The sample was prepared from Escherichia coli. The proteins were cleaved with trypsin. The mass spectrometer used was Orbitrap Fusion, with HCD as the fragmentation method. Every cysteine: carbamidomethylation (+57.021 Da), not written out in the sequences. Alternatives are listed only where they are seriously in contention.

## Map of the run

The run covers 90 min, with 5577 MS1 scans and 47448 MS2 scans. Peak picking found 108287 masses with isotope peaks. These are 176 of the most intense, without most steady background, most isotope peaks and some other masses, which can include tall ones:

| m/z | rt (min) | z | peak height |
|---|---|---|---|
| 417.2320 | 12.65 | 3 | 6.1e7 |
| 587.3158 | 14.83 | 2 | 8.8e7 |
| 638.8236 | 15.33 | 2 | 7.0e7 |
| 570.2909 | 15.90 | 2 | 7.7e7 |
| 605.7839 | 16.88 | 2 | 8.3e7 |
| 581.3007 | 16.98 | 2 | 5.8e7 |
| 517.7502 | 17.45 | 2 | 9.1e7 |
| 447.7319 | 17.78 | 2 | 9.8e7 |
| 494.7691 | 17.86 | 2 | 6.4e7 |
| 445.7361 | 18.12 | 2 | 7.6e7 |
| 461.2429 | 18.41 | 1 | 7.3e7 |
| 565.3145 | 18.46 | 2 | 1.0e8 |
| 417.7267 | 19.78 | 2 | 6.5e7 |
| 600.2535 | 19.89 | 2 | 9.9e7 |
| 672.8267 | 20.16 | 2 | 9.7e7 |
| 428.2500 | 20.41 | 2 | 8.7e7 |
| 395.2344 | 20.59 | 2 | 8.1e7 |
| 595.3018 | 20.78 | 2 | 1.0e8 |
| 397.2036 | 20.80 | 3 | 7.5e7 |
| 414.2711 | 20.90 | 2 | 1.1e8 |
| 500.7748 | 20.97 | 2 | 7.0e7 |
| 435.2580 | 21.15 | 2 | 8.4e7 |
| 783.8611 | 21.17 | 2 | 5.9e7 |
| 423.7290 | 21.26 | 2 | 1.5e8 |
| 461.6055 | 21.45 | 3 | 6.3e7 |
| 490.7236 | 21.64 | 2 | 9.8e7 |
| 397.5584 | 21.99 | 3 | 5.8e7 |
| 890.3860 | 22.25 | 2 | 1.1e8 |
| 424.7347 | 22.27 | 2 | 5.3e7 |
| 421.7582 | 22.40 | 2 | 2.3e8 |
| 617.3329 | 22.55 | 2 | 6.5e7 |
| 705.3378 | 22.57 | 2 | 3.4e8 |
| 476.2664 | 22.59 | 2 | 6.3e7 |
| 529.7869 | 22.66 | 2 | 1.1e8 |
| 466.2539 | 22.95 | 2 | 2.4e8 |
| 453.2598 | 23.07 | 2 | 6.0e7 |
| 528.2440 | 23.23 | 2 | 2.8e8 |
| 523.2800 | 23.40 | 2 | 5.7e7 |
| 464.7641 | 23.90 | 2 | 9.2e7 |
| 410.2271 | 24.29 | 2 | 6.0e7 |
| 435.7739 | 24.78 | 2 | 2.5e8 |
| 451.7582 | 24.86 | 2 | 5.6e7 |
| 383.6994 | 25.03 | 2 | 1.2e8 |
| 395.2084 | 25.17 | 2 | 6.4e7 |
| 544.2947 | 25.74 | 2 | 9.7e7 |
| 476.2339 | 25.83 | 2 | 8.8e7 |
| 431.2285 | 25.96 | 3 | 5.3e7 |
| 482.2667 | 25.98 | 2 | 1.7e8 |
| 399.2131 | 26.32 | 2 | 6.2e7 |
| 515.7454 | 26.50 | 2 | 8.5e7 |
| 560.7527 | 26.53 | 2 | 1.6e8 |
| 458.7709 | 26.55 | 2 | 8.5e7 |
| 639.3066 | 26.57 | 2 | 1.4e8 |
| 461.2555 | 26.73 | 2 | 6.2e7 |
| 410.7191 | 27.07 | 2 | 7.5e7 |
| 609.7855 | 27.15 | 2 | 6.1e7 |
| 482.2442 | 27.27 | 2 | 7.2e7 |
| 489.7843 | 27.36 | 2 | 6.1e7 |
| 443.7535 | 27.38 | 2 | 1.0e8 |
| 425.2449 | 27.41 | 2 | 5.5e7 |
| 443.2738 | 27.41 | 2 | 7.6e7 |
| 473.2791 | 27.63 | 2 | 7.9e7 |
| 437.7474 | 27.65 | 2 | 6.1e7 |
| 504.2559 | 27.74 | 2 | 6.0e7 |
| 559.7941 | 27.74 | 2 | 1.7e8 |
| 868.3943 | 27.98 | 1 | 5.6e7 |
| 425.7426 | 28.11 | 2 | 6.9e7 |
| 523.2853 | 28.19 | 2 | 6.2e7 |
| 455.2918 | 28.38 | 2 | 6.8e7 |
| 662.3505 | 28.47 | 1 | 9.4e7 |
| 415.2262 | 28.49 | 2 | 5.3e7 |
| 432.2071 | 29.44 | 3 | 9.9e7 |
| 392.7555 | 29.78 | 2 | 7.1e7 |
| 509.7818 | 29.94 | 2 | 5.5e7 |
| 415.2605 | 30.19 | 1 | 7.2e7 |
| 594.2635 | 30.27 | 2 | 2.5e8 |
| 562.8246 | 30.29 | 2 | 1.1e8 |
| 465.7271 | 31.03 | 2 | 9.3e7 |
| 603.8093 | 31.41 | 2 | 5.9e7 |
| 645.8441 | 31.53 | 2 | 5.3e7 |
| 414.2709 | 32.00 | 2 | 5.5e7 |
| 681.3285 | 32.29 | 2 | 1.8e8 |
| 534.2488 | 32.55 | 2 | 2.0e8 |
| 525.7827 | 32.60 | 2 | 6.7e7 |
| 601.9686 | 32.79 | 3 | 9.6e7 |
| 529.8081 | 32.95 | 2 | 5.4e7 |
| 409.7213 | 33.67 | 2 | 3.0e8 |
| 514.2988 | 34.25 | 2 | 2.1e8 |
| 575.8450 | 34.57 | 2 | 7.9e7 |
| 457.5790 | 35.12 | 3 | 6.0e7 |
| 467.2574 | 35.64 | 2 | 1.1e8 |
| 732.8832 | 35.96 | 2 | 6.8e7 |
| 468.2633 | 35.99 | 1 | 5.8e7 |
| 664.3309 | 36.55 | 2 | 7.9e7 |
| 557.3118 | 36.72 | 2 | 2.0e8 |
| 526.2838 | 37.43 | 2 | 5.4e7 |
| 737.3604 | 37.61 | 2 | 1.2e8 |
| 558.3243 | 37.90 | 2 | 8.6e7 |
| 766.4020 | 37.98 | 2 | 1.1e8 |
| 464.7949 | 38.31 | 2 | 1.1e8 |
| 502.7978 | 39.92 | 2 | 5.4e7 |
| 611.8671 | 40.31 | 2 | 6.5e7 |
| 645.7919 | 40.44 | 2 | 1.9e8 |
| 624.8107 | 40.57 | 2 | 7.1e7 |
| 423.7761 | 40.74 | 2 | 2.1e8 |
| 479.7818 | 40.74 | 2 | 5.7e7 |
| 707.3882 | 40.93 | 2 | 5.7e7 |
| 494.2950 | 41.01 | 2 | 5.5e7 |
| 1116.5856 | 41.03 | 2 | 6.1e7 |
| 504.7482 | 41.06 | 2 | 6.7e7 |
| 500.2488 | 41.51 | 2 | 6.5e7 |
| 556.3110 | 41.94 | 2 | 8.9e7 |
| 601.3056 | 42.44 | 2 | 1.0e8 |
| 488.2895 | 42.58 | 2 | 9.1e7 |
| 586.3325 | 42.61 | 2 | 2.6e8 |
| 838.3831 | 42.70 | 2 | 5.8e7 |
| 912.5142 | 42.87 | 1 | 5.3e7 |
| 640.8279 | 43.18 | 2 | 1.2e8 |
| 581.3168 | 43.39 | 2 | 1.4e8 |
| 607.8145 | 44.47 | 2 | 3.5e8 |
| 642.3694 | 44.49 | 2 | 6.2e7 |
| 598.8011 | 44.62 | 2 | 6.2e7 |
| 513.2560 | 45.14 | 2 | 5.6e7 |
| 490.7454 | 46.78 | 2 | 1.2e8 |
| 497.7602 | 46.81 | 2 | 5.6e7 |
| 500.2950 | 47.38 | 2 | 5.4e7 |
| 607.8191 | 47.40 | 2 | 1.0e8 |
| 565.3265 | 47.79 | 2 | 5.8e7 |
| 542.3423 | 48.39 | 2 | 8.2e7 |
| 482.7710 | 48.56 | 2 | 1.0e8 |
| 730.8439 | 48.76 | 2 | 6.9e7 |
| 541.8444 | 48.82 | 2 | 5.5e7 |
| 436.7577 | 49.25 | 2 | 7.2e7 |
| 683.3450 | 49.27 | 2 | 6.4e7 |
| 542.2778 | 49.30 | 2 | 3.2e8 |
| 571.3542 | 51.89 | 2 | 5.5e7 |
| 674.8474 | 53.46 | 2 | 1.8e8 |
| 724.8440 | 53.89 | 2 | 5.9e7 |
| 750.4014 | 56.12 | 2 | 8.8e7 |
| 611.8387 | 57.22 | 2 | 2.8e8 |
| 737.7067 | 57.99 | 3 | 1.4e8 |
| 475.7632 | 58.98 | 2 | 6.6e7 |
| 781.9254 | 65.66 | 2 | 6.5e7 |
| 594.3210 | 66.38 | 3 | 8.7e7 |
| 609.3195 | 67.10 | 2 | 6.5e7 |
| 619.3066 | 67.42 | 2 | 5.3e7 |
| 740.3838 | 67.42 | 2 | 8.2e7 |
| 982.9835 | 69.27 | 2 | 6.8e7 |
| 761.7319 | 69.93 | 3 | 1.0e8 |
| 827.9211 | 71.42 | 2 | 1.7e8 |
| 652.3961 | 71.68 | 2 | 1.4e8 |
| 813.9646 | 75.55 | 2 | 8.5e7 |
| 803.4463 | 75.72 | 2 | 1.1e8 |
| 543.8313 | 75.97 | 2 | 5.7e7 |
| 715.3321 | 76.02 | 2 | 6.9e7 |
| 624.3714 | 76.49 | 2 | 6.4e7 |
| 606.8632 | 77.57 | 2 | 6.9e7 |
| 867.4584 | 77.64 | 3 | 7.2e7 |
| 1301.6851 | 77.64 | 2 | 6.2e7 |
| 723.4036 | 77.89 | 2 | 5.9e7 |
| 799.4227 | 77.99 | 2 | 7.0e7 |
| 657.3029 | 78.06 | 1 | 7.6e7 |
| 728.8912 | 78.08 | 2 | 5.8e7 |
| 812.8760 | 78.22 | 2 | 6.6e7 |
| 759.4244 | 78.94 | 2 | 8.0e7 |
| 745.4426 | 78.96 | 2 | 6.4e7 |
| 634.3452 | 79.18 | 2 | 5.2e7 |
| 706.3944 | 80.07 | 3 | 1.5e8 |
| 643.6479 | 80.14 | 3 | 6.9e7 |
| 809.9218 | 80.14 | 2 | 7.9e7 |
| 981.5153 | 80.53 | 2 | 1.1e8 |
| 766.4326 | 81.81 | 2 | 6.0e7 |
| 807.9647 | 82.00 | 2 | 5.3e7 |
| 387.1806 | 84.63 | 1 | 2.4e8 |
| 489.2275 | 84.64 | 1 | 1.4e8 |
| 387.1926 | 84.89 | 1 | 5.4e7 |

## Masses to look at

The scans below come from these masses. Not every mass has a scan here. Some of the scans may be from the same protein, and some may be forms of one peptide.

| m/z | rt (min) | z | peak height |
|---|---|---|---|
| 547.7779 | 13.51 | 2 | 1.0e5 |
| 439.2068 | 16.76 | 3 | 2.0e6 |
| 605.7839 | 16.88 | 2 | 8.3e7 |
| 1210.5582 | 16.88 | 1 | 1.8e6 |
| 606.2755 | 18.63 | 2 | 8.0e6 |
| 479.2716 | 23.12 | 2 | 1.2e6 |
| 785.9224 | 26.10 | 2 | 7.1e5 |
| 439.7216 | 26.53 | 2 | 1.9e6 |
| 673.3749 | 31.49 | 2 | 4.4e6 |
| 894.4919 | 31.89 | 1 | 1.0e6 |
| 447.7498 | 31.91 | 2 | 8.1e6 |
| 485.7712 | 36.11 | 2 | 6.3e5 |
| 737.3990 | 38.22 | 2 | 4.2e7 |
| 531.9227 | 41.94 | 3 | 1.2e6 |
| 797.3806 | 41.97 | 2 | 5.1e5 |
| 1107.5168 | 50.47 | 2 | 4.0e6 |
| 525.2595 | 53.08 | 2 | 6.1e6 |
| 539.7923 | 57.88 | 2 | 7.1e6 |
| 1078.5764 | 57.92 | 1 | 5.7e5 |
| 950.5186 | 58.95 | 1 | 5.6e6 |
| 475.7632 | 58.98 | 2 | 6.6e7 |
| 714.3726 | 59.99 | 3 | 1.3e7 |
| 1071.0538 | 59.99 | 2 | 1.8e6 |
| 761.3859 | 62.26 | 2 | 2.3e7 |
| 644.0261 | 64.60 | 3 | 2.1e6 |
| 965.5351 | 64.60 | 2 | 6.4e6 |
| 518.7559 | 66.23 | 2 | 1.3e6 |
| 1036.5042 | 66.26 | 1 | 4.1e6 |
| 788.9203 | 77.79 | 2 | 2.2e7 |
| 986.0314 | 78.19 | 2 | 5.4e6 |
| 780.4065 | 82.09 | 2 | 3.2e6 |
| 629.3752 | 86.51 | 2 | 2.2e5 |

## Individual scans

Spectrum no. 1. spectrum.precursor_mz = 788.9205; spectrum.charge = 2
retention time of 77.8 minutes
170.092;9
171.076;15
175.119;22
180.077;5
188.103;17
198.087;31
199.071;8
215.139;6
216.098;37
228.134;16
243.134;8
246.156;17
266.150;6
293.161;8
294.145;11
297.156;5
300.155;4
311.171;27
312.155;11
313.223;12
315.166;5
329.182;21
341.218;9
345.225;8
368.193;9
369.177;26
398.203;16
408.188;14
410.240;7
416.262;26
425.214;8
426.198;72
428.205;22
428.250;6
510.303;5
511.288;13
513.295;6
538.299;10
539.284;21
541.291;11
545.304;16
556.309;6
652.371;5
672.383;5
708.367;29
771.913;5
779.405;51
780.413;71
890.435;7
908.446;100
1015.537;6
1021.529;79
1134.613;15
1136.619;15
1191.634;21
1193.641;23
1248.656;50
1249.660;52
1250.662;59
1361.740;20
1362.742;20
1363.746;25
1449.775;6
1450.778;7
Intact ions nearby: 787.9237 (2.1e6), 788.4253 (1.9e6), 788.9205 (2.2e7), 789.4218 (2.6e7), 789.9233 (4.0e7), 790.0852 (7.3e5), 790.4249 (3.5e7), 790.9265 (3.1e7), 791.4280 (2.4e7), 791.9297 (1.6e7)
Best match: QSLGGLIEAYEAVAR
Confidence in the match: firm, 99%
Source protein: Phosphoribosylaminoimidazole-succinocarboxamide synthase (purC, P0A7D9)
Identified fragments:
y1: 175.12
a2: 188.10
b2-H2O: 198.09
b2-NH3: 199.07
internal IE-CO: 215.14
b2: 216.10
internal LGG: 228.13
internal IE: 243.13
y2: 246.16
internal EAV: 300.16
b3-H2O: 311.17
b3-NH3: 312.16
internal SLGG: 315.17
b3: 329.18
internal LGGL: 341.22
y3: 345.23
b4-H2O: 368.19
b4-NH3: 369.18
y4: 416.26
b5-H2O: 425.21
b5-NH3: 426.20
b6-H2O: 538.30
b6-NH3: 539.28
y5: 545.30
b6: 556.31
b7-NH3: 652.37
y6: 708.37
y7: 779.41
prec-NH3++: 780.41
y8-H2O: 890.44
y8: 908.45
y9: 1021.53
y10: 1134.61
y11: 1191.63
y12: 1248.66
y12 13C: 1249.66
y12 13C2: 1250.66
y13: 1361.74
y13 13C: 1362.74
y13 13C2: 1363.75

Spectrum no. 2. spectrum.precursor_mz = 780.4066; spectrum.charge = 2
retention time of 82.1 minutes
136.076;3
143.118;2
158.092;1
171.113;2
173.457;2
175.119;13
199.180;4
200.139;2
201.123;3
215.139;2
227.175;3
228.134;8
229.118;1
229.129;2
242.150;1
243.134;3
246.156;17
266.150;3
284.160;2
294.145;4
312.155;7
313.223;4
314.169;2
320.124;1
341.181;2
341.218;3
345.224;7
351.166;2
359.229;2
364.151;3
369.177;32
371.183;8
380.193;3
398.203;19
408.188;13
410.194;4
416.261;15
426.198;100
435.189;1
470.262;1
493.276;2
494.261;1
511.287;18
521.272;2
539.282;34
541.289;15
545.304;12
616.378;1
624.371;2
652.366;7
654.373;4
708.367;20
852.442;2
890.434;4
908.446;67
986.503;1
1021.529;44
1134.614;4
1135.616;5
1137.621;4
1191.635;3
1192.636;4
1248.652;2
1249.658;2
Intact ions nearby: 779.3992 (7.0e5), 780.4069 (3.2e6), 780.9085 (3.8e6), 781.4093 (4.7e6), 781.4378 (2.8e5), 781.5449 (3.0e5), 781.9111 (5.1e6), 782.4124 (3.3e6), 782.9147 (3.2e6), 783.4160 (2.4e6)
Relative to scan 1, this peptide measures about 17.03 Da lighter. Shared peaks include that scan's y4, y5, y6, y8, y9, y10, y11 and y12. Moved by the same mass: that scan's b3 to 312.16, b6 to 539.28.
Best match: [-17.0265]-QSLGGLIEAYEAVAR
Confidence in the match: firm, 99%
Source protein: Phosphoribosylaminoimidazole-succinocarboxamide synthase (purC, P0A7D9)
Identified fragments:
immonium Y: 136.08
internal LG-CO: 143.12
y1-NH3: 158.09
internal LG: 171.11
y1: 175.12
internal LI-CO: 199.18
internal SL: 201.12
internal IE-CO: 215.14
internal LI: 227.18
internal LGG: 228.13
y2-NH3: 229.13
internal AVA: 242.15
internal IE: 243.13
y2: 246.16
a3: 284.16
b3-H2O: 294.15
b3: 312.16
internal IEA: 314.17
a4: 341.18
internal LGGL: 341.22
y3: 345.22
b4-H2O: 351.17
internal EAY: 364.15
b4: 369.18
a5: 398.20
b5-H2O: 408.19
y4: 416.26
b5: 426.20
internal AYEA: 435.19
a6: 511.29
b6-H2O: 521.27
b6: 539.28
y5: 545.30
a7: 624.37
b7: 652.37
y6: 708.37
b9: 852.44
y8-H2O: 890.43
y8: 908.45
y9: 1021.53
y10: 1134.61
y10 13C: 1135.62
y11: 1191.64
y11 13C: 1192.64
y12: 1248.65
y12 13C: 1249.66

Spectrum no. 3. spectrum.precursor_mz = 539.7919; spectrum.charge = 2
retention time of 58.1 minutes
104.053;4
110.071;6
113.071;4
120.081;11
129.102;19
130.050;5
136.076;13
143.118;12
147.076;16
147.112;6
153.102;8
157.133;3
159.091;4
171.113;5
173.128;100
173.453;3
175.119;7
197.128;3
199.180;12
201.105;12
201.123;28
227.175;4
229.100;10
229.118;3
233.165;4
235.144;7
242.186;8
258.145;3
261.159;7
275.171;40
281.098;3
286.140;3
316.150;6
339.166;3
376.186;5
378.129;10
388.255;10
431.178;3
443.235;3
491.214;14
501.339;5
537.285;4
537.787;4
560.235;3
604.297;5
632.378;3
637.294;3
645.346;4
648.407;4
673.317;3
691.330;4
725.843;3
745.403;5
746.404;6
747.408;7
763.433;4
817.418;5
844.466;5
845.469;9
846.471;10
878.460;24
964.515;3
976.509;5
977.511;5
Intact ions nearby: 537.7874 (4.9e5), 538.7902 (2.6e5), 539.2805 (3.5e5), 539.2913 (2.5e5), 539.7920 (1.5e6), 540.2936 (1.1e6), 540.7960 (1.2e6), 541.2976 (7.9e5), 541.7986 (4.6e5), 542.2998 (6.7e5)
Best match: SLDDFLIKQ
Confidence in the match: firm, 99%
Source protein: DNA-binding protein H-NS (hns, P0ACG0)
Identified fragments:
immonium F: 120.08
y1-NH3: 130.05
y1: 147.08
a2: 173.13
internal LI-CO: 199.18
b2: 201.12
internal LI: 227.18
internal LD: 229.12
internal FL-CO: 233.17
internal IK: 242.19
y2-NH3: 258.15
internal FL: 261.16
y2: 275.17
b3: 316.15
internal DFL: 376.19
internal DDF: 378.13
y3: 388.26
b4: 431.18
internal LDDF: 491.21
y4: 501.34
b5-H2O: 560.24
y5: 648.41
b6-H2O: 673.32
b6: 691.33
y6-NH3: 746.40
y6: 763.43
y7: 878.46

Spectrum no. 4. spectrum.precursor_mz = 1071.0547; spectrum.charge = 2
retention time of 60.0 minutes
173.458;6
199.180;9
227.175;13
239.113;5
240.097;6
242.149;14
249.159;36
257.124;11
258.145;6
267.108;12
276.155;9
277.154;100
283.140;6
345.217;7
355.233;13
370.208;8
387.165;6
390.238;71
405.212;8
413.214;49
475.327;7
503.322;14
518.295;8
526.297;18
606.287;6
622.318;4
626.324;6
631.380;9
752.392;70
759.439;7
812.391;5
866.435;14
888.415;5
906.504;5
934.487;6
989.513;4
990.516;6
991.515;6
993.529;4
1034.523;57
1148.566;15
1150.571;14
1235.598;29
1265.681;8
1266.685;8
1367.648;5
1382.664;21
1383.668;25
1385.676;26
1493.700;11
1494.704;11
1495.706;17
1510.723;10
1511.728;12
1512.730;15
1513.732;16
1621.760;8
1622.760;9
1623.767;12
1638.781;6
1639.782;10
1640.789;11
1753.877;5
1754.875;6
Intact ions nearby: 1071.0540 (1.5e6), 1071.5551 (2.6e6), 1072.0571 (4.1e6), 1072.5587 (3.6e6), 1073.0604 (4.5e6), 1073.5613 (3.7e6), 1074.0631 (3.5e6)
Best match: YLLLQQFSNPANPEIHEK
Confidence in the match: firm, 99%
Source protein: Cysteine synthase A (cysK, P0ABK6)
Identified fragments:
internal LL-CO: 199.18
internal LL: 227.18
internal HE-CO: 239.11
internal LQ: 242.15
a2: 249.16
internal QQ: 257.12
y2-H2O: 258.15
internal HE: 267.11
y2: 276.16
b2: 277.15
internal NPA: 283.14
internal LLQ: 355.23
internal LQQ: 370.21
b3: 390.24
y3: 413.21
a4: 475.33
b4: 503.32
y4: 526.30
internal PEIHE: 606.29
internal PANPEI: 622.32
b5: 631.38
y6: 752.39
b6: 759.44
y7: 866.44
b7: 906.50
y17++: 989.51
b8: 993.53
y9: 1034.52
y10: 1148.57
y11: 1235.60
y12: 1382.66
y12 13C: 1383.67
y13-NH3: 1493.70
y13-NH3 13C: 1494.70
y13-NH3 13C2: 1495.71
y13: 1510.72
y13 13C: 1511.73
y13 13C2: 1512.73
y13 13C3: 1513.73
y14-NH3: 1621.76
y14-NH3 13C: 1622.76
y14-NH3 13C2: 1623.77
y14: 1638.78
y14 13C: 1639.78
y14 13C2: 1640.79

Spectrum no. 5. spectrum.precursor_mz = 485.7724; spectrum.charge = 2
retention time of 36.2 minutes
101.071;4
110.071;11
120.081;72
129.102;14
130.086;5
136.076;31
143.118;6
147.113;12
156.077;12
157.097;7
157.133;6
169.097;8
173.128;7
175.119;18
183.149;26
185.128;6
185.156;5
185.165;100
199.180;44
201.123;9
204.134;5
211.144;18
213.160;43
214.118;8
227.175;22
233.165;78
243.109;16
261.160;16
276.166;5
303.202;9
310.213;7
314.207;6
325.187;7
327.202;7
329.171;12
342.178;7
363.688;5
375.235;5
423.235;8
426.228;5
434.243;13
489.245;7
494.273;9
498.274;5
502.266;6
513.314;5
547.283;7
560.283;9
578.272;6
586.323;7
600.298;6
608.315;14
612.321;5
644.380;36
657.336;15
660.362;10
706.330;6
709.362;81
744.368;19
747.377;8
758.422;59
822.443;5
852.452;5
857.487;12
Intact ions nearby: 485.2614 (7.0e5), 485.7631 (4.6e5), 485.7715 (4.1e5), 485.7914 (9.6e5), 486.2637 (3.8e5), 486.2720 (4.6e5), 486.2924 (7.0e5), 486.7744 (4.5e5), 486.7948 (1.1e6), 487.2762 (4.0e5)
Best match: ILSPAFVSH
Confidence in the match: firm, 99%
Source protein: Phosphoribosylglycinamide formyltransferase (purN, P08179)
Identified fragments:
immonium H: 110.07
immonium F: 120.08
y1: 156.08
a2: 199.18
b2: 227.18
y2: 243.11
b3: 314.21
y6++: 329.17
y3: 342.18
y4: 489.25
internal PAFVS: 502.27
y5: 560.28
y6: 657.34
y7: 744.37

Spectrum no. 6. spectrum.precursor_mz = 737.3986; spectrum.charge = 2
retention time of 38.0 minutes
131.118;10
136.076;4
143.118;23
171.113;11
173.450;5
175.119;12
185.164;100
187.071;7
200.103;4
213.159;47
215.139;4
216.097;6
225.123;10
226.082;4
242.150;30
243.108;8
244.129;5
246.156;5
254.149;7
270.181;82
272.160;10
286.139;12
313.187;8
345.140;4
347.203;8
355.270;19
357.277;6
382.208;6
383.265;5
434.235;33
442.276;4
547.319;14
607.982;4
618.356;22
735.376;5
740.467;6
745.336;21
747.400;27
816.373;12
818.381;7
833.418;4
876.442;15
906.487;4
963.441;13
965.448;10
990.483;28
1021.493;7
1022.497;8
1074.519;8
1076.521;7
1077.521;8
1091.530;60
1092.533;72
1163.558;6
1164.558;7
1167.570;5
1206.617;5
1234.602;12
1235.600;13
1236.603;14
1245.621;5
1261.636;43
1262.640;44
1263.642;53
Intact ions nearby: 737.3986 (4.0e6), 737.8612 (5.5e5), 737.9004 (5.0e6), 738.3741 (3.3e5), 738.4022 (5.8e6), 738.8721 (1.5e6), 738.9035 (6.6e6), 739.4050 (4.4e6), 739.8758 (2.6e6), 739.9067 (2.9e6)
Best match: VIGITNEEAISTAR
Confidence in the match: firm, 99%
Source protein: Cysteine synthase A (cysK, P0ABK6)
Identified fragments:
internal IG-CO: 143.12
internal IG: 171.11
y1: 175.12
a2: 185.16
b2: 213.16
internal IT: 215.14
internal TN: 216.10
y2: 246.16
internal GIT-H2O: 254.15
b3: 270.18
internal GIT: 272.16
internal TNE: 345.14
y3: 347.20
a4: 355.27
b4: 383.27
y4: 434.24
y5: 547.32
y6: 618.36
y7: 747.40
y8: 876.44
y9: 990.48
y10: 1091.53
y10 13C: 1092.53
y12: 1261.64
y12 13C: 1262.64
y12 13C2: 1263.64

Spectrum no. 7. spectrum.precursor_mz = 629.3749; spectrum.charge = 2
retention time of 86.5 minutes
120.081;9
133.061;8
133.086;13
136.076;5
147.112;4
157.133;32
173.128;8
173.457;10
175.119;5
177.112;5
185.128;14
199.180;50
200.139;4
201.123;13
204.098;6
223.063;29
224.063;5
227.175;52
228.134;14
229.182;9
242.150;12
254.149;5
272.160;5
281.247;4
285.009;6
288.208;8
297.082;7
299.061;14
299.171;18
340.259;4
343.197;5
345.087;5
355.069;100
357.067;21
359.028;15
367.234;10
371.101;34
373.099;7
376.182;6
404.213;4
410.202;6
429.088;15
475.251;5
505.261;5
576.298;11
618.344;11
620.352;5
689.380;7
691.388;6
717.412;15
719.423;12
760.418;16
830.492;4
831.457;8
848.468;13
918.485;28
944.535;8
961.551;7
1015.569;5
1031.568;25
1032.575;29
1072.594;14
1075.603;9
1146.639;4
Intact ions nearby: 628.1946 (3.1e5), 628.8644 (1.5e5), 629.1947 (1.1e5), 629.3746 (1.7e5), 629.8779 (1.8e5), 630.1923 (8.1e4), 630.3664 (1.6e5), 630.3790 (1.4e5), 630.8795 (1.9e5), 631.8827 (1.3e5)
Best match: ILLSAAITVNDK
Confidence in the match: firm, 99%
Source protein: Uncharacterized lipoprotein YbaY (ybaY, P77717)
Identified fragments:
y1: 147.11
a2: 199.18
b2: 227.18
internal LSA-H2O: 254.15
internal LSA: 272.16
b3: 340.26
internal LSAA: 343.20
y3: 376.18
y4: 475.25
y5: 576.30
y6: 689.38
y7: 760.42
y8: 831.46
y9: 918.49
y10: 1031.57
y10 13C: 1032.58

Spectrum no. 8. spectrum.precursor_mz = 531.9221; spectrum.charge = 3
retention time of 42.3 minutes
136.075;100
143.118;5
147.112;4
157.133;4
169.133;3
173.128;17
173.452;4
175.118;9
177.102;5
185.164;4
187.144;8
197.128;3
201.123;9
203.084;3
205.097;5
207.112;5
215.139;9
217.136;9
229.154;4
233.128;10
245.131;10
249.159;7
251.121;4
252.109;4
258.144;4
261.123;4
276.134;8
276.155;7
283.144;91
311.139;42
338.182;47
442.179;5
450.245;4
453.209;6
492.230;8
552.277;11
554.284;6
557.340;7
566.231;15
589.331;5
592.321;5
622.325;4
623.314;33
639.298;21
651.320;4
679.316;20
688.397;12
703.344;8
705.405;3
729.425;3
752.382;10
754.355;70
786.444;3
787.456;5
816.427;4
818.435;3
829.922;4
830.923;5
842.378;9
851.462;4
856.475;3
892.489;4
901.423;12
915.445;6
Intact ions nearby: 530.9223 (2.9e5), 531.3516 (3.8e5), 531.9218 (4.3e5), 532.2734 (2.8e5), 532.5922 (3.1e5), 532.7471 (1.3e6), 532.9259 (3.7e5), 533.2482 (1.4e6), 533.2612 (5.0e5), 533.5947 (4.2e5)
Best match: NHEAGGIYLFTDEK
Confidence in the match: firm, 99%
Source protein: Putative monooxygenase YdhR (ydhR, P0ACX3)
Identified fragments:
immonium Y: 136.08
y1: 147.11
b2: 252.11
y2-H2O: 258.14
y2: 276.16
y4: 492.23
b6: 566.23
y5: 639.30
a7: 651.32
b7: 679.32
y6: 752.38
b8: 842.38
y7: 915.45
Likely interfering peptide: YFMAVDYR (2+), giving y1 175.12, b2 311.14, y2 338.18, b3 442.18, y3 453.21, y4 552.28, y5 623.31, y6 754.36, y7 901.42

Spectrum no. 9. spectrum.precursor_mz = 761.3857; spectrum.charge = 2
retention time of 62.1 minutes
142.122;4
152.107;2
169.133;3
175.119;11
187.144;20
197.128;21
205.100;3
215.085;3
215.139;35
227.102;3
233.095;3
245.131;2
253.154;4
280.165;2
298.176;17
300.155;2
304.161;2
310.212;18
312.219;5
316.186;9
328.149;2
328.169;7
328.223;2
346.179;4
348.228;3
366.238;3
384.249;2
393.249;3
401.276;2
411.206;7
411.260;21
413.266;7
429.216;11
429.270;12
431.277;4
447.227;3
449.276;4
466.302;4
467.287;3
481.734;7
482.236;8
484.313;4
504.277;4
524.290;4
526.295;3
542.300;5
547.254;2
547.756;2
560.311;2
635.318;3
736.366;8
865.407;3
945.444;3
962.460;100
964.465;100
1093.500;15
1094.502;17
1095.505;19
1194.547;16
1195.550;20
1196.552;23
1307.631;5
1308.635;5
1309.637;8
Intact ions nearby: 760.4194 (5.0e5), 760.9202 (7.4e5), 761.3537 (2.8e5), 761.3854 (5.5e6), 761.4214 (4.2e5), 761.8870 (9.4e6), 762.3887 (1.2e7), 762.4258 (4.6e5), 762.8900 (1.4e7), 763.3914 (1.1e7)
Best match: LTLTMPETMSIER
Confidence in the match: firm, 99%
Source protein: Cysteine synthase A (cysK, P0ABK6)
Identified fragments:
y1: 175.12
a2: 187.14
b2-H2O: 197.13
internal TM-CO: 205.10
internal TM-H2O: 215.09
b2: 215.14
internal PE: 227.10
internal TM: 233.10
internal TLT-H2O: 298.18
y2: 304.16
b3-H2O: 310.21
internal TLT: 316.19
internal PET: 328.15
internal LTM-H2O: 328.17
b3: 328.22
internal LTM: 346.18
a4: 401.28
b4-H2O: 411.26
b4: 429.27
internal TLTM: 447.23
y8++: 481.73
y8++ 13C: 482.24
y4: 504.28
b5-H2O: 542.30
y9++: 547.25
b5: 560.31
y5: 635.32
y6: 736.37
y7: 865.41
y8: 962.46
y9: 1093.50
y9 13C: 1094.50
y9 13C2: 1095.51
y10: 1194.55
y10 13C: 1195.55
y10 13C2: 1196.55
y11: 1307.63
y11 13C: 1308.64
y11 13C2: 1309.64

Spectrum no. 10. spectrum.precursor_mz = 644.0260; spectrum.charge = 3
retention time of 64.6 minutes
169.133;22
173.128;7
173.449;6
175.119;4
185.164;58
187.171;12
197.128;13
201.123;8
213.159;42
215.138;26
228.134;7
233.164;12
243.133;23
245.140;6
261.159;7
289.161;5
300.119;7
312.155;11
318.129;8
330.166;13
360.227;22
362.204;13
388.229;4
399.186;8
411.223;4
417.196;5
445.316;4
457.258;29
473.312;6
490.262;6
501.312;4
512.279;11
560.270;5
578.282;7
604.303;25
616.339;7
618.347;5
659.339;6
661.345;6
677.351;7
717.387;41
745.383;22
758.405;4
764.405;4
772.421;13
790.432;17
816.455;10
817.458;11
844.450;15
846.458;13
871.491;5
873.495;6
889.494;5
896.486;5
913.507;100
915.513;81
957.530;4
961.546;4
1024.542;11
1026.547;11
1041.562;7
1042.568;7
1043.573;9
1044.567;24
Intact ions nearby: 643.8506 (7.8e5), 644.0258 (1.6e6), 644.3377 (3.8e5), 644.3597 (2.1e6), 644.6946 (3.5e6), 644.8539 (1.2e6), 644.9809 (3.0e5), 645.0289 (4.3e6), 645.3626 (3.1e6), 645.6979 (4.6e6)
Best match: LVFITDTVQPVINQGGTK
Confidence in the match: firm, 99%
Source protein: Uncharacterized lipoprotein YbaY (ybaY, P77717)
Identified fragments:
internal PV-CO: 169.13
internal TV-CO: 173.13
a2: 185.16
internal PV: 197.13
internal TV: 201.12
b2: 213.16
internal IT: 215.14
internal VQ: 228.13
internal FI-CO: 233.16
internal FI: 261.16
internal TDT-H2O: 300.12
internal TDT: 318.13
b3: 360.23
y4: 362.20
internal TDTV: 417.20
a4: 445.32
y9++: 457.26
b4: 473.31
y5: 490.26
y10-H2O++: 512.28
y6: 604.30
y7: 717.39
b7-H2O: 772.42
b7: 790.43
y8: 816.46
b8-H2O: 871.49
b8: 889.49
y9-NH3: 896.49
y9: 913.51
y10-NH3: 1024.54
y10: 1041.56
y10 13C: 1042.57
y10 13C2: 1043.57
Likely interfering peptide: LESLVEDLVNR (2+), giving y1 175.12, b2 243.13, y2 289.16, b3 330.17, y3 388.23, y4 501.31, y5 616.34, y6 745.38, y7 844.45, y8 957.53, y9 1044.57

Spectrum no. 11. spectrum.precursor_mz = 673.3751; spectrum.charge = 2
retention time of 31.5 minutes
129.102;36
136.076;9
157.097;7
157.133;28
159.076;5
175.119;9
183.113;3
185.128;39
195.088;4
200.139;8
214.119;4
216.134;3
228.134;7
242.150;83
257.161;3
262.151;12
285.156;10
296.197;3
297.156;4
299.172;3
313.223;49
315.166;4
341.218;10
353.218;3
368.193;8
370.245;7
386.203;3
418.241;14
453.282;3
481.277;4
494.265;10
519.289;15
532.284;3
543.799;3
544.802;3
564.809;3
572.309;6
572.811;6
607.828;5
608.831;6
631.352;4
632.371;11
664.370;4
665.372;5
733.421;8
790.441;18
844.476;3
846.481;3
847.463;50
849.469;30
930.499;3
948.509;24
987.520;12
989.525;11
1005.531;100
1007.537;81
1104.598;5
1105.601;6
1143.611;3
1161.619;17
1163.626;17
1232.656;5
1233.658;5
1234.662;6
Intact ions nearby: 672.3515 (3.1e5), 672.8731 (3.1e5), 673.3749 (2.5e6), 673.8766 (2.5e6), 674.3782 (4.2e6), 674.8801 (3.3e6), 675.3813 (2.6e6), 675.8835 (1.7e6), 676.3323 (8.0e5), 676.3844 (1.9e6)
Best match: IAGVGTGGTLTGVSR
Confidence in the match: firm, 99%
Source protein: Cysteine synthase A (cysK, P0ABK6)
Identified fragments:
internal GV-CO: 129.10
internal GV: 157.10
a2: 157.13
internal GT: 159.08
y1: 175.12
b2: 185.13
internal GVG: 214.12
internal AGV: 228.13
b3: 242.15
y2: 262.15
internal AGVG: 285.16
a4: 313.22
internal GVGT: 315.17
b4: 341.22
y4: 418.24
b6-H2O: 481.28
y11-H2O++: 494.27
y5: 519.29
y12-H2O++: 543.80
y13-H2O++: 572.31
y13-H2O++ 13C: 572.81
y14-H2O++: 607.83
y6: 632.37
prec-H2O++: 664.37
y7: 733.42
y8: 790.44
y9: 847.46
y10-H2O: 930.50
y10: 948.51
y11-H2O: 987.52
y11: 1005.53
y12: 1104.60
y12 13C: 1105.60
y13-H2O: 1143.61
y13: 1161.62
y14: 1232.66
y14 13C: 1233.66
y14 13C2: 1234.66

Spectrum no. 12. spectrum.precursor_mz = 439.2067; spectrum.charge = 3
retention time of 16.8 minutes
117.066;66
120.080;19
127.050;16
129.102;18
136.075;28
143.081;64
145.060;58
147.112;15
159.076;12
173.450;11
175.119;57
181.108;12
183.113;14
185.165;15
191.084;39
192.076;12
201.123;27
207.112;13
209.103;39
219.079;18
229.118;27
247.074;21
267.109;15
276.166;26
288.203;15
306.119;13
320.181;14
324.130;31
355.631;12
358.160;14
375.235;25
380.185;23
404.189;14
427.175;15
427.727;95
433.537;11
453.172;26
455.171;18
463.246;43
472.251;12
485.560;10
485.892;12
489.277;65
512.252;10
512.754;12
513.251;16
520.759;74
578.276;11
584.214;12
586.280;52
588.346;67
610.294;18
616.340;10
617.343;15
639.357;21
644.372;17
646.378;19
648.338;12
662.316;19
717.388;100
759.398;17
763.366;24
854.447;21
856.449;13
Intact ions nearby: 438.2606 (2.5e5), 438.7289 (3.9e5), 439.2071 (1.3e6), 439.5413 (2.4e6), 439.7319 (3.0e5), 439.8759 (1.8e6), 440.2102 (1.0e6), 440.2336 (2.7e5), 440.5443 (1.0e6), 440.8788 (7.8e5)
Best match: GSMDAHEVNSLR
Confidence in the match: firm, 99%
Source protein: Probable protease SohB (sohB, P0AG14)
Identified fragments:
a2: 117.07
b2-H2O: 127.05
b2: 145.06
y1: 175.12
internal AH-CO: 181.11
internal SL-H2O: 183.11
internal SM-CO: 191.08
internal SL: 201.12
internal AH: 209.10
internal SM: 219.08
internal EV: 229.12
internal MD: 247.07
internal HE: 267.11
y2: 288.20
internal DAH: 324.13
b7-H2O++: 355.63
y3: 375.24
y7++: 427.73
internal DAHE: 453.17
internal MDAH: 455.17
y8++: 463.25
y4-NH3: 472.25
y4: 489.28
y9++: 520.76
y10++: 586.28
y5: 588.35
y6: 717.39
y7: 854.45

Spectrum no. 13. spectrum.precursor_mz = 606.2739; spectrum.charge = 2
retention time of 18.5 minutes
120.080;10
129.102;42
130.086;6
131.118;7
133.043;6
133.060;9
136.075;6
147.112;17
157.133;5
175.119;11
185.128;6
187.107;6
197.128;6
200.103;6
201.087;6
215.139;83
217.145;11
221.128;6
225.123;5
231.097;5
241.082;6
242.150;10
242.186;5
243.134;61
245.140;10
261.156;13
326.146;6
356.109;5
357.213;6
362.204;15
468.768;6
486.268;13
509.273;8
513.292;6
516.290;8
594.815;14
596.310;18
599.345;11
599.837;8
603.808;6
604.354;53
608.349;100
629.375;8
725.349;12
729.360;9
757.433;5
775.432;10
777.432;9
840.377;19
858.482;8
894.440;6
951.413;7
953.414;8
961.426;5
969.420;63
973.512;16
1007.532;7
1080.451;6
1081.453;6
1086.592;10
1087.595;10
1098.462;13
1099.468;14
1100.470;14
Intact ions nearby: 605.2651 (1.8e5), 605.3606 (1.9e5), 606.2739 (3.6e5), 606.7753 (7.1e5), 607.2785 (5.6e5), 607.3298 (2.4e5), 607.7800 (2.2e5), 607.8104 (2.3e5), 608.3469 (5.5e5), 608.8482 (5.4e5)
Best match: LQ[+0.9840]EDESFTNK
Confidence in the match: firm, 99%
Source protein: Cysteine synthase A (cysK, P0ABK6)
Identified fragments:
immonium F: 120.08
y1-H2O: 129.10
y1-NH3: 130.09
y1: 147.11
a2: 215.14
b2-H2O: 225.12
b2: 243.13
y2: 261.16
y3: 362.20
y4: 509.27
y5: 596.31
y6: 725.35
y7: 840.38
y8: 969.42
y9-H2O: 1080.45
y9-H2O 13C: 1081.45
y9: 1098.46
y9 13C: 1099.47
y9 13C2: 1100.47

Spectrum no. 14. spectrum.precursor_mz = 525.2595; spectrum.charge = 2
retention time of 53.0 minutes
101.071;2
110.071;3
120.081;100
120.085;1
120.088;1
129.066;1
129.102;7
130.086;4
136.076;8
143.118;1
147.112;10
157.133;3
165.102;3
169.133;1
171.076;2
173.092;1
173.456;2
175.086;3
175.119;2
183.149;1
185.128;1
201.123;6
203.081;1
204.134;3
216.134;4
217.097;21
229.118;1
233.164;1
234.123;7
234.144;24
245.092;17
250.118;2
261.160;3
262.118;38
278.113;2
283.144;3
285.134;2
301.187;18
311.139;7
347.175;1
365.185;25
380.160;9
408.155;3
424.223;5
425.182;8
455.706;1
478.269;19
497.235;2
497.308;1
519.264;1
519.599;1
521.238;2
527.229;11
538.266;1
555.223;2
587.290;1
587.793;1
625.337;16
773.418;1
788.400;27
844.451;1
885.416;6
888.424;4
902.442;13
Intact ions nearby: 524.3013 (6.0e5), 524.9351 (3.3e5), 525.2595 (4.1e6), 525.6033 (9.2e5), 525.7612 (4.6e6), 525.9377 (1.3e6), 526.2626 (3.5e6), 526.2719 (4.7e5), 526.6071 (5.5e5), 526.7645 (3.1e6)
Best match: FNYFIMSK
Confidence in the match: firm, 99%
Source protein: Phosphoribosylaminoimidazole-succinocarboxamide synthase (purC, P0A7D9)
Identified fragments:
immonium F: 120.08
y1-H2O: 129.10
y1-NH3: 130.09
immonium Y: 136.08
y1: 147.11
y2-H2O: 216.13
internal FI-CO: 233.16
a2: 234.12
y2: 234.14
b2-NH3: 245.09
internal NY-CO: 250.12
internal FI: 261.16
b2: 262.12
internal NY: 278.11
internal YF-CO: 283.14
internal YF: 311.14
y3-H2O: 347.18
y3: 365.19
b3-NH3: 408.16
internal YFI: 424.22
b3: 425.18
y4: 478.27
internal NYFI: 538.27
b4-NH3: 555.22
y5: 625.34
y6: 788.40
y7-NH3: 885.42
y7: 902.44

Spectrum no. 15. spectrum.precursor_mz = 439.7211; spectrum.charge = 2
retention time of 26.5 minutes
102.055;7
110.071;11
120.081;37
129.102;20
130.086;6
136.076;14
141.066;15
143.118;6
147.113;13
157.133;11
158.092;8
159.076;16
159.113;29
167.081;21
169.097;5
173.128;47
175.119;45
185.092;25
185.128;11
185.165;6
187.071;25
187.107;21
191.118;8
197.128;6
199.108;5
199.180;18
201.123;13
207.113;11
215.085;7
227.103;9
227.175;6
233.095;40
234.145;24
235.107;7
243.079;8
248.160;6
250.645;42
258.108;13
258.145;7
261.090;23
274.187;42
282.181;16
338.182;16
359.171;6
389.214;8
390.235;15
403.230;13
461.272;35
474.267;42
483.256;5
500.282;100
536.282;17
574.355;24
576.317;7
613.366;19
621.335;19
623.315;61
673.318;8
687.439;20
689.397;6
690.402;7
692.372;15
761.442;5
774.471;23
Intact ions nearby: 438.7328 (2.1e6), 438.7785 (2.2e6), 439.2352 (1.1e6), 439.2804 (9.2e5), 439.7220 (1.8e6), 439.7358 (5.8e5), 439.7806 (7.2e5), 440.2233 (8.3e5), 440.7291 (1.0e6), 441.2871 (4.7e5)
Best match: ADAFGLER
Confidence in the match: firm, 98%
Source protein: Phosphoribosylglycinamide formyltransferase (purN, P08179)
Identified fragments:
immonium E: 102.06
immonium F: 120.08
y1-NH3: 158.09
a2: 159.08
y1: 175.12
b2: 187.07
b3: 258.11
y4: 474.27
y5: 621.34
y6: 692.37

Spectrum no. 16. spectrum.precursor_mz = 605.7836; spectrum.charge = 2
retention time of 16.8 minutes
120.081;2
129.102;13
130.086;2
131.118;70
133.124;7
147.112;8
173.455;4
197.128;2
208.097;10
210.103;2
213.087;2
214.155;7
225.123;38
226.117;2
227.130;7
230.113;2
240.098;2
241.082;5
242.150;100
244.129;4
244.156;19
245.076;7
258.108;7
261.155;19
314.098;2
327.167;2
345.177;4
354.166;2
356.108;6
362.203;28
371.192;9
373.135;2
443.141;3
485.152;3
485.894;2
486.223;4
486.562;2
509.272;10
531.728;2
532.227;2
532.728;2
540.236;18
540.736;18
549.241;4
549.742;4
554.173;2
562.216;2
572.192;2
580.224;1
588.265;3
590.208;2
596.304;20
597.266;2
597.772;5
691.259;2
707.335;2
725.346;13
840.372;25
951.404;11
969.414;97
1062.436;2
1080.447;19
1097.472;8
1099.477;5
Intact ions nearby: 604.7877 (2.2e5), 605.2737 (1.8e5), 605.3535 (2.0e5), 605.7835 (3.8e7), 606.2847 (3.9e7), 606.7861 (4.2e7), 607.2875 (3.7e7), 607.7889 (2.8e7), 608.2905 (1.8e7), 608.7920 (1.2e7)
Against scan 13, this peptide measures about 0.98 Da lighter. Recurring here: scan 13's y1, y2, y3, y4, y5, y6, y7 and y8. Shifted by that mass: scan 13's b2 to 242.15, y9 to 1097.47.
Best match: LQEDESFTNK
Confidence in the match: firm, 99%
Source protein: Cysteine synthase A (cysK, P0ABK6)
Identified fragments:
immonium F: 120.08
y1-H2O: 129.10
y1-NH3: 130.09
y1: 147.11
a2: 214.16
b2-NH3: 225.12
internal QE-CO: 230.11
internal QE-H2O: 240.10
b2: 242.15
y2-NH3: 244.13
internal ED: 245.08
internal QE: 258.11
y2: 261.16
y3-NH3: 345.18
b3-NH3: 354.17
y3: 362.20
b3: 371.19
internal QED: 373.14
b4: 486.22
y4: 509.27
y9-H2O++: 540.24
y9-H2O++ 13C: 540.74
y9++: 549.24
y9++ 13C: 549.74
y5: 596.30
prec-NH3++: 597.27
y6-H2O: 707.34
y6: 725.35
y7: 840.37
y8-H2O: 951.40
y8: 969.41
y9-NH3: 1080.45
y9: 1097.47

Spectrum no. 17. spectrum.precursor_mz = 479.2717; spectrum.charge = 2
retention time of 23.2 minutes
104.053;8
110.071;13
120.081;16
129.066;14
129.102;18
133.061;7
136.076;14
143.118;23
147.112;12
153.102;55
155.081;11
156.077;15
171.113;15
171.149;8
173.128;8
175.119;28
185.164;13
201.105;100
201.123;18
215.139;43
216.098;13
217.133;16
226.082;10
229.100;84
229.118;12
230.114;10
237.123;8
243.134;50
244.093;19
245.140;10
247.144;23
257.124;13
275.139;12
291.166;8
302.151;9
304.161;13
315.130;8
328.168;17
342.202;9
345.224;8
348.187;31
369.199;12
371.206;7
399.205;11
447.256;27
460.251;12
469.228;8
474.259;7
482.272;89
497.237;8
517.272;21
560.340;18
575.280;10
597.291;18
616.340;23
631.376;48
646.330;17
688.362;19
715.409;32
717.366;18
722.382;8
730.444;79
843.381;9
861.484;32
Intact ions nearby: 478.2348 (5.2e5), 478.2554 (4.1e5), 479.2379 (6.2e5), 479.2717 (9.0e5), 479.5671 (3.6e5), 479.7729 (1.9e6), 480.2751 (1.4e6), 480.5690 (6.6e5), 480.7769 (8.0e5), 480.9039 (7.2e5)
Best match: LEVVVNER
Confidence in the match: firm, 99%
Source protein: DNA-binding protein H-NS (hns, P0ACG0)
Identified fragments:
y1: 175.12
a2: 215.14
b2: 243.13
y2: 304.16
b3: 342.20
y4: 517.27
y5: 616.34
y6: 715.41

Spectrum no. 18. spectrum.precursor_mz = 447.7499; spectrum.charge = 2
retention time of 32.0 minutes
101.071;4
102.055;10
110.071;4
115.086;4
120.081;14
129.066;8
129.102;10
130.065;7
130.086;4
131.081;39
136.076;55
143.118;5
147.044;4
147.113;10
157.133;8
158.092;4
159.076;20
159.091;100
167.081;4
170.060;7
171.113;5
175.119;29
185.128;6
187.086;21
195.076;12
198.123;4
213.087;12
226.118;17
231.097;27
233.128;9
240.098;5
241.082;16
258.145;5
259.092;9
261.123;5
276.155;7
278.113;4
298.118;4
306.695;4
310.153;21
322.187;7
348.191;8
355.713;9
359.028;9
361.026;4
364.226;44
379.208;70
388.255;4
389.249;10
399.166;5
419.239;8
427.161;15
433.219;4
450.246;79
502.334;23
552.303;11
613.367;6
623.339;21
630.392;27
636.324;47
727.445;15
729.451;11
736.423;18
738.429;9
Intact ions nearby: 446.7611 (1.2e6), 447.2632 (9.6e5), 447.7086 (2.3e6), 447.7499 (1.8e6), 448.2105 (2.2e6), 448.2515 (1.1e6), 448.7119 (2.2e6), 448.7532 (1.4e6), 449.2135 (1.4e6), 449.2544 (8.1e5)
Best match: SALAYLEK
Confidence in the match: firm, 99%
Source protein: Putative monooxygenase YdhR (ydhR, P0ACX3)
Identified fragments:
immonium E: 102.06
y1-H2O: 129.10
y1-NH3: 130.09
a2: 131.08
immonium Y: 136.08
y1: 147.11
b2: 159.08
y2-H2O: 258.15
y2: 276.16
y4: 552.30
y5: 623.34
y6: 736.42

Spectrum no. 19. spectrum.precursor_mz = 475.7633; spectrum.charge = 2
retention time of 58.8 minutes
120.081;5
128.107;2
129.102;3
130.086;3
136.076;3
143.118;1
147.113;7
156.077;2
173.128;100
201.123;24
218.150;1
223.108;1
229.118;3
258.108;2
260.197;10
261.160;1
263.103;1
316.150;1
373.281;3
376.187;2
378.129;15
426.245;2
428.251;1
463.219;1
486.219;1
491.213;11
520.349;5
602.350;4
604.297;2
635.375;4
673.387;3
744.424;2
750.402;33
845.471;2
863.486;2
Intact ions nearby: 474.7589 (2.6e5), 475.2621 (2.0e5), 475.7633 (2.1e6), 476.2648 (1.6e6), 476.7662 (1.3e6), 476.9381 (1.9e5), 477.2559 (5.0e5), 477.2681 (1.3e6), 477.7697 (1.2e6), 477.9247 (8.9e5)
Against scan 3, the neutral mass is about 128.06 Da lighter. Recurring here: that scan's b2 and b3. Shifted by that mass: scan 3's y2 to 147.11 (y1 here), y3 to 260.20 (y2 here), y4 to 373.28 (y3 here), y5 to 520.35 (y4 here), y6 to 635.38 (y5 here).
Best match: SLDDFLIK
Confidence in the match: firm, 99%
Source protein: DNA-binding protein H-NS (hns, P0ACG0)
Identified fragments:
immonium F: 120.08
y1-H2O: 129.10
y1-NH3: 130.09
y1: 147.11
a2: 173.13
b2: 201.12
internal LD: 229.12
y2: 260.20
internal FL: 261.16
internal DF: 263.10
b3: 316.15
y3: 373.28
internal DFL: 376.19
internal DDF: 378.13
internal LDDF: 491.21
y4: 520.35
y5: 635.38
y6: 750.40
y7-H2O: 845.47
y7: 863.49

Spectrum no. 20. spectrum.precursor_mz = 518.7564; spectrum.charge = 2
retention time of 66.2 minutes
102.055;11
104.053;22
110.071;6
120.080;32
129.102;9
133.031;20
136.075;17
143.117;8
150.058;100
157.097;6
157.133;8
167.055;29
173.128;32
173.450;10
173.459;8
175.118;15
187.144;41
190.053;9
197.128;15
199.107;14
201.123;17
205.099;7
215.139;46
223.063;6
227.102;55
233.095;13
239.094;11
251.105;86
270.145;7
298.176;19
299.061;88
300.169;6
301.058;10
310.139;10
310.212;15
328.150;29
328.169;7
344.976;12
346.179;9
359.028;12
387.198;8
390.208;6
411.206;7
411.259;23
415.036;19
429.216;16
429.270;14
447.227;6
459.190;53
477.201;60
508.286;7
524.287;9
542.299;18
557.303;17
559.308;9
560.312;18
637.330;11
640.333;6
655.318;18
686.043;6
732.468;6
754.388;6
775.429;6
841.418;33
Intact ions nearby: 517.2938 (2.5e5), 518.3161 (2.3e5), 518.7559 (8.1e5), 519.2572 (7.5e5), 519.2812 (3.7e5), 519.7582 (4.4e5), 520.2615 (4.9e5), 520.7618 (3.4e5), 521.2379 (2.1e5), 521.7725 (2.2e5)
Compared with scan 9, this peptide measures about 485.26 Da lighter. The peaks in common include that scan's b2, b4 and b5. Moved by the same mass: that scan's y5 to 150.06 (y1 here), y6 to 251.11 (y2 here), y8 to 477.20 (y4 here).
Best match: LTLTMPETM
Confidence in the match: firm, 99%
Source protein: Cysteine synthase A (cysK, P0ABK6)
Identified fragments:
immonium E: 102.06
immonium M: 104.05
y1: 150.06
a2: 187.14
b2-H2O: 197.13
internal PE-CO: 199.11
b2: 215.14
internal PE: 227.10
y2-H2O: 233.10
y2: 251.11
internal PET-H2O: 310.14
b3-H2O: 310.21
internal PET: 328.15
internal LTM-H2O: 328.17
internal LTM: 346.18
b4-H2O: 411.26
b4: 429.27
internal TLTM: 447.23
y4-H2O: 459.19
y4: 477.20
b5-H2O: 542.30
b5: 560.31

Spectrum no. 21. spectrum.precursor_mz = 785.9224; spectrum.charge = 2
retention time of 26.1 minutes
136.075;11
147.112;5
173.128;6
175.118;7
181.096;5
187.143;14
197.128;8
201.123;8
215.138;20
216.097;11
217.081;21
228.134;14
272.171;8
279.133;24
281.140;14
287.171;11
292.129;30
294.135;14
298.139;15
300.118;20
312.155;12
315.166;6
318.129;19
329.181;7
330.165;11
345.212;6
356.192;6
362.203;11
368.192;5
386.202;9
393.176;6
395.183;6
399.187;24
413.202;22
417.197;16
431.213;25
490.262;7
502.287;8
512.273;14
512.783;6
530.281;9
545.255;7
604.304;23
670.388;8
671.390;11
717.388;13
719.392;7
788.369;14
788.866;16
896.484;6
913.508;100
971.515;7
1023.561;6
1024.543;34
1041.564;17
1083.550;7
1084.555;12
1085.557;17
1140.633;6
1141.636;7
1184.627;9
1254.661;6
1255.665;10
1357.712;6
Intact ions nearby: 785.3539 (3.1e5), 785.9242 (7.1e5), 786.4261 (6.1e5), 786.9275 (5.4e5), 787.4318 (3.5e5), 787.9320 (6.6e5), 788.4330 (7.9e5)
Compared with scan 10, this peptide measures about 359.23 Da lighter. The peaks in common include that scan's y4, y5, y6, y7, y9 and y10. Moved by the same mass: that scan's b7 to 431.21 (b4 here), b8 to 530.28 (b5 here).
Best match: ITDTVQPVINQGGTK
Confidence in the match: firm, 99%
Source protein: Uncharacterized lipoprotein YbaY (ybaY, P77717)
Identified fragments:
y1: 147.11
internal TV-CO: 173.13
a2: 187.14
b2-H2O: 197.13
internal TV: 201.12
b2: 215.14
internal GGT: 216.10
internal TD: 217.08
internal VQ: 228.13
y3-H2O: 287.17
internal TDT-H2O: 300.12
b3-H2O: 312.16
internal TDT: 318.13
internal TVQ: 329.18
b3: 330.17
internal INQ: 356.19
y4: 362.20
b4-H2O: 413.20
internal TDTV: 417.20
b4: 431.21
y5: 490.26
a5: 502.29
b5-H2O: 512.27
b5: 530.28
y6: 604.30
y7: 717.39
y9-NH3: 896.48
y9: 913.51
y10-H2O: 1023.56
y10-NH3: 1024.54
y10: 1041.56
y11: 1140.63
y11 13C: 1141.64

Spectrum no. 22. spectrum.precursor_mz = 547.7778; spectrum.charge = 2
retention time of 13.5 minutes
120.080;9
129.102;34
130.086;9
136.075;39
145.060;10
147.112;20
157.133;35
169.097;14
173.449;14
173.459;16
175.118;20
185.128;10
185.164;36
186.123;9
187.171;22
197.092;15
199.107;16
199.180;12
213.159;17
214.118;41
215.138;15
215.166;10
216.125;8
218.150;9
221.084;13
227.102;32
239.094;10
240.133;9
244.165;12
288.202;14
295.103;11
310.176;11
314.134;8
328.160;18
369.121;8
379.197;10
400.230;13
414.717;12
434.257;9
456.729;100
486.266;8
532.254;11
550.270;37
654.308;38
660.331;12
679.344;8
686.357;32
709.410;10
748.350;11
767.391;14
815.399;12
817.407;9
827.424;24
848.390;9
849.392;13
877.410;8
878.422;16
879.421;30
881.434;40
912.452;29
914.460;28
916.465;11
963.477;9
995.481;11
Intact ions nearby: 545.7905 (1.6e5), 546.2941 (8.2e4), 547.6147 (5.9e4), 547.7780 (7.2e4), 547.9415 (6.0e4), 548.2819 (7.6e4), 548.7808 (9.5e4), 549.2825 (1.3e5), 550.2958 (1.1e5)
Best match: VNNLSEQYK
Confidence in the match: firm, 99%
Source protein: Probable protease SohB (sohB, P0AG14)
Identified fragments:
y1-H2O: 129.10
y1-NH3: 130.09
immonium Y: 136.08
y1: 147.11
a2: 186.12
b2-NH3: 197.09
b2: 214.12
y2: 310.18
b3: 328.16
y5: 654.31
y6: 767.39
y7: 881.43
y8: 995.48

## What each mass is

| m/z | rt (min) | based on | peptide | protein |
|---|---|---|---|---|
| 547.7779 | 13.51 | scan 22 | VNNLSEQYK | sohB |
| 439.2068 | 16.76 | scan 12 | GSMDAHEVNSLR | sohB |
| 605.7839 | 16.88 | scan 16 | LQEDESFTNK | cysK |
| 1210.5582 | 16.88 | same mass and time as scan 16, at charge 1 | LQEDESFTNK | cysK |
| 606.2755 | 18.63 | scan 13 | LQ[+0.9840]EDESFTNK | cysK |
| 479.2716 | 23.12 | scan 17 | LEVVVNER | hns |
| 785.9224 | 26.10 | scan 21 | ITDTVQPVINQGGTK | ybaY |
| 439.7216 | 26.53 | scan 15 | ADAFGLER | purN |
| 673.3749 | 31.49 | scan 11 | IAGVGTGGTLTGVSR | cysK |
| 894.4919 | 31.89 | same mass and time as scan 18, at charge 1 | SALAYLEK | ydhR |
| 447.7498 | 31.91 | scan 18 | SALAYLEK | ydhR |
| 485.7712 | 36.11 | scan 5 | ILSPAFVSH | purN |
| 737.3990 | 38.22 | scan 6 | VIGITNEEAISTAR | cysK |
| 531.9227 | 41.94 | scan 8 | NHEAGGIYLFTDEK | ydhR |
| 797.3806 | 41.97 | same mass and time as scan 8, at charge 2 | NHEAGGIYLFTDEK | ydhR |
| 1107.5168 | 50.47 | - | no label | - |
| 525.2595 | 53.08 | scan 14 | FNYFIMSK | purC |
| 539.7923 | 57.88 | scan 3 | SLDDFLIKQ | hns |
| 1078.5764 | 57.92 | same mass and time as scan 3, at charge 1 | SLDDFLIKQ | hns |
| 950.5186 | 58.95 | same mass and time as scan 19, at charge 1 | SLDDFLIK | hns |
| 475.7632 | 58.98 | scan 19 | SLDDFLIK | hns |
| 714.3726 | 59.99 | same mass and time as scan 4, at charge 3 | YLLLQQFSNPANPEIHEK | cysK |
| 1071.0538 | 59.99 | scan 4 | YLLLQQFSNPANPEIHEK | cysK |
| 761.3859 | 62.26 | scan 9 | LTLTMPETMSIER | cysK |
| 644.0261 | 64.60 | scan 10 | LVFITDTVQPVINQGGTK | ybaY |
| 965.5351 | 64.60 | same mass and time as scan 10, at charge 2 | LVFITDTVQPVINQGGTK | ybaY |
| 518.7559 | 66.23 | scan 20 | LTLTMPETM | cysK |
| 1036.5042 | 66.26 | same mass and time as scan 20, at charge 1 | LTLTMPETM | cysK |
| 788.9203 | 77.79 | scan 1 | QSLGGLIEAYEAVAR | purC |
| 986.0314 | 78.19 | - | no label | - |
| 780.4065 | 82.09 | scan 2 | [-17.0265]-QSLGGLIEAYEAVAR | purC |
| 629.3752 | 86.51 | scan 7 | ILLSAAITVNDK | ybaY |

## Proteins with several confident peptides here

- Scans 1, 2 and 14: 2 peptides of Phosphoribosylaminoimidazole-succinocarboxamide synthase (purC, P0A7D9). These scans cover residues 53-60 and 216-230 of its 237 residues.
- Scans 3, 17 and 19: 3 peptides of DNA-binding protein H-NS (hns, P0ACG0). These scans cover residues 33-40 and 129-137 of its 137 residues.
- Scans 4, 6, 9, 11, 13, 16 and 20: 6 peptides of Cysteine synthase A (cysK, P0ABK6). These scans cover residues 88-100, 138-155, 173-187, 247-260 and 284-293 of its 323 residues.
- Scans 5 and 15: 2 peptides of Phosphoribosylglycinamide formyltransferase (purN, P08179). These scans cover residues 38-45 and 91-99 of its 212 residues.
- Scans 7, 10 and 21: 3 peptides of Uncharacterized lipoprotein YbaY (ybaY, P77717). These scans cover residues 116-145 of its 190 residues.
- Scans 8 and 18: 2 peptides of Putative monooxygenase YdhR (ydhR, P0ACX3). These scans cover residues 47-68 of its 101 residues.
- Scans 12 and 22: 2 peptides of Probable protease SohB (sohB, P0AG14). These scans cover residues 44-52 and 110-121 of its 349 residues.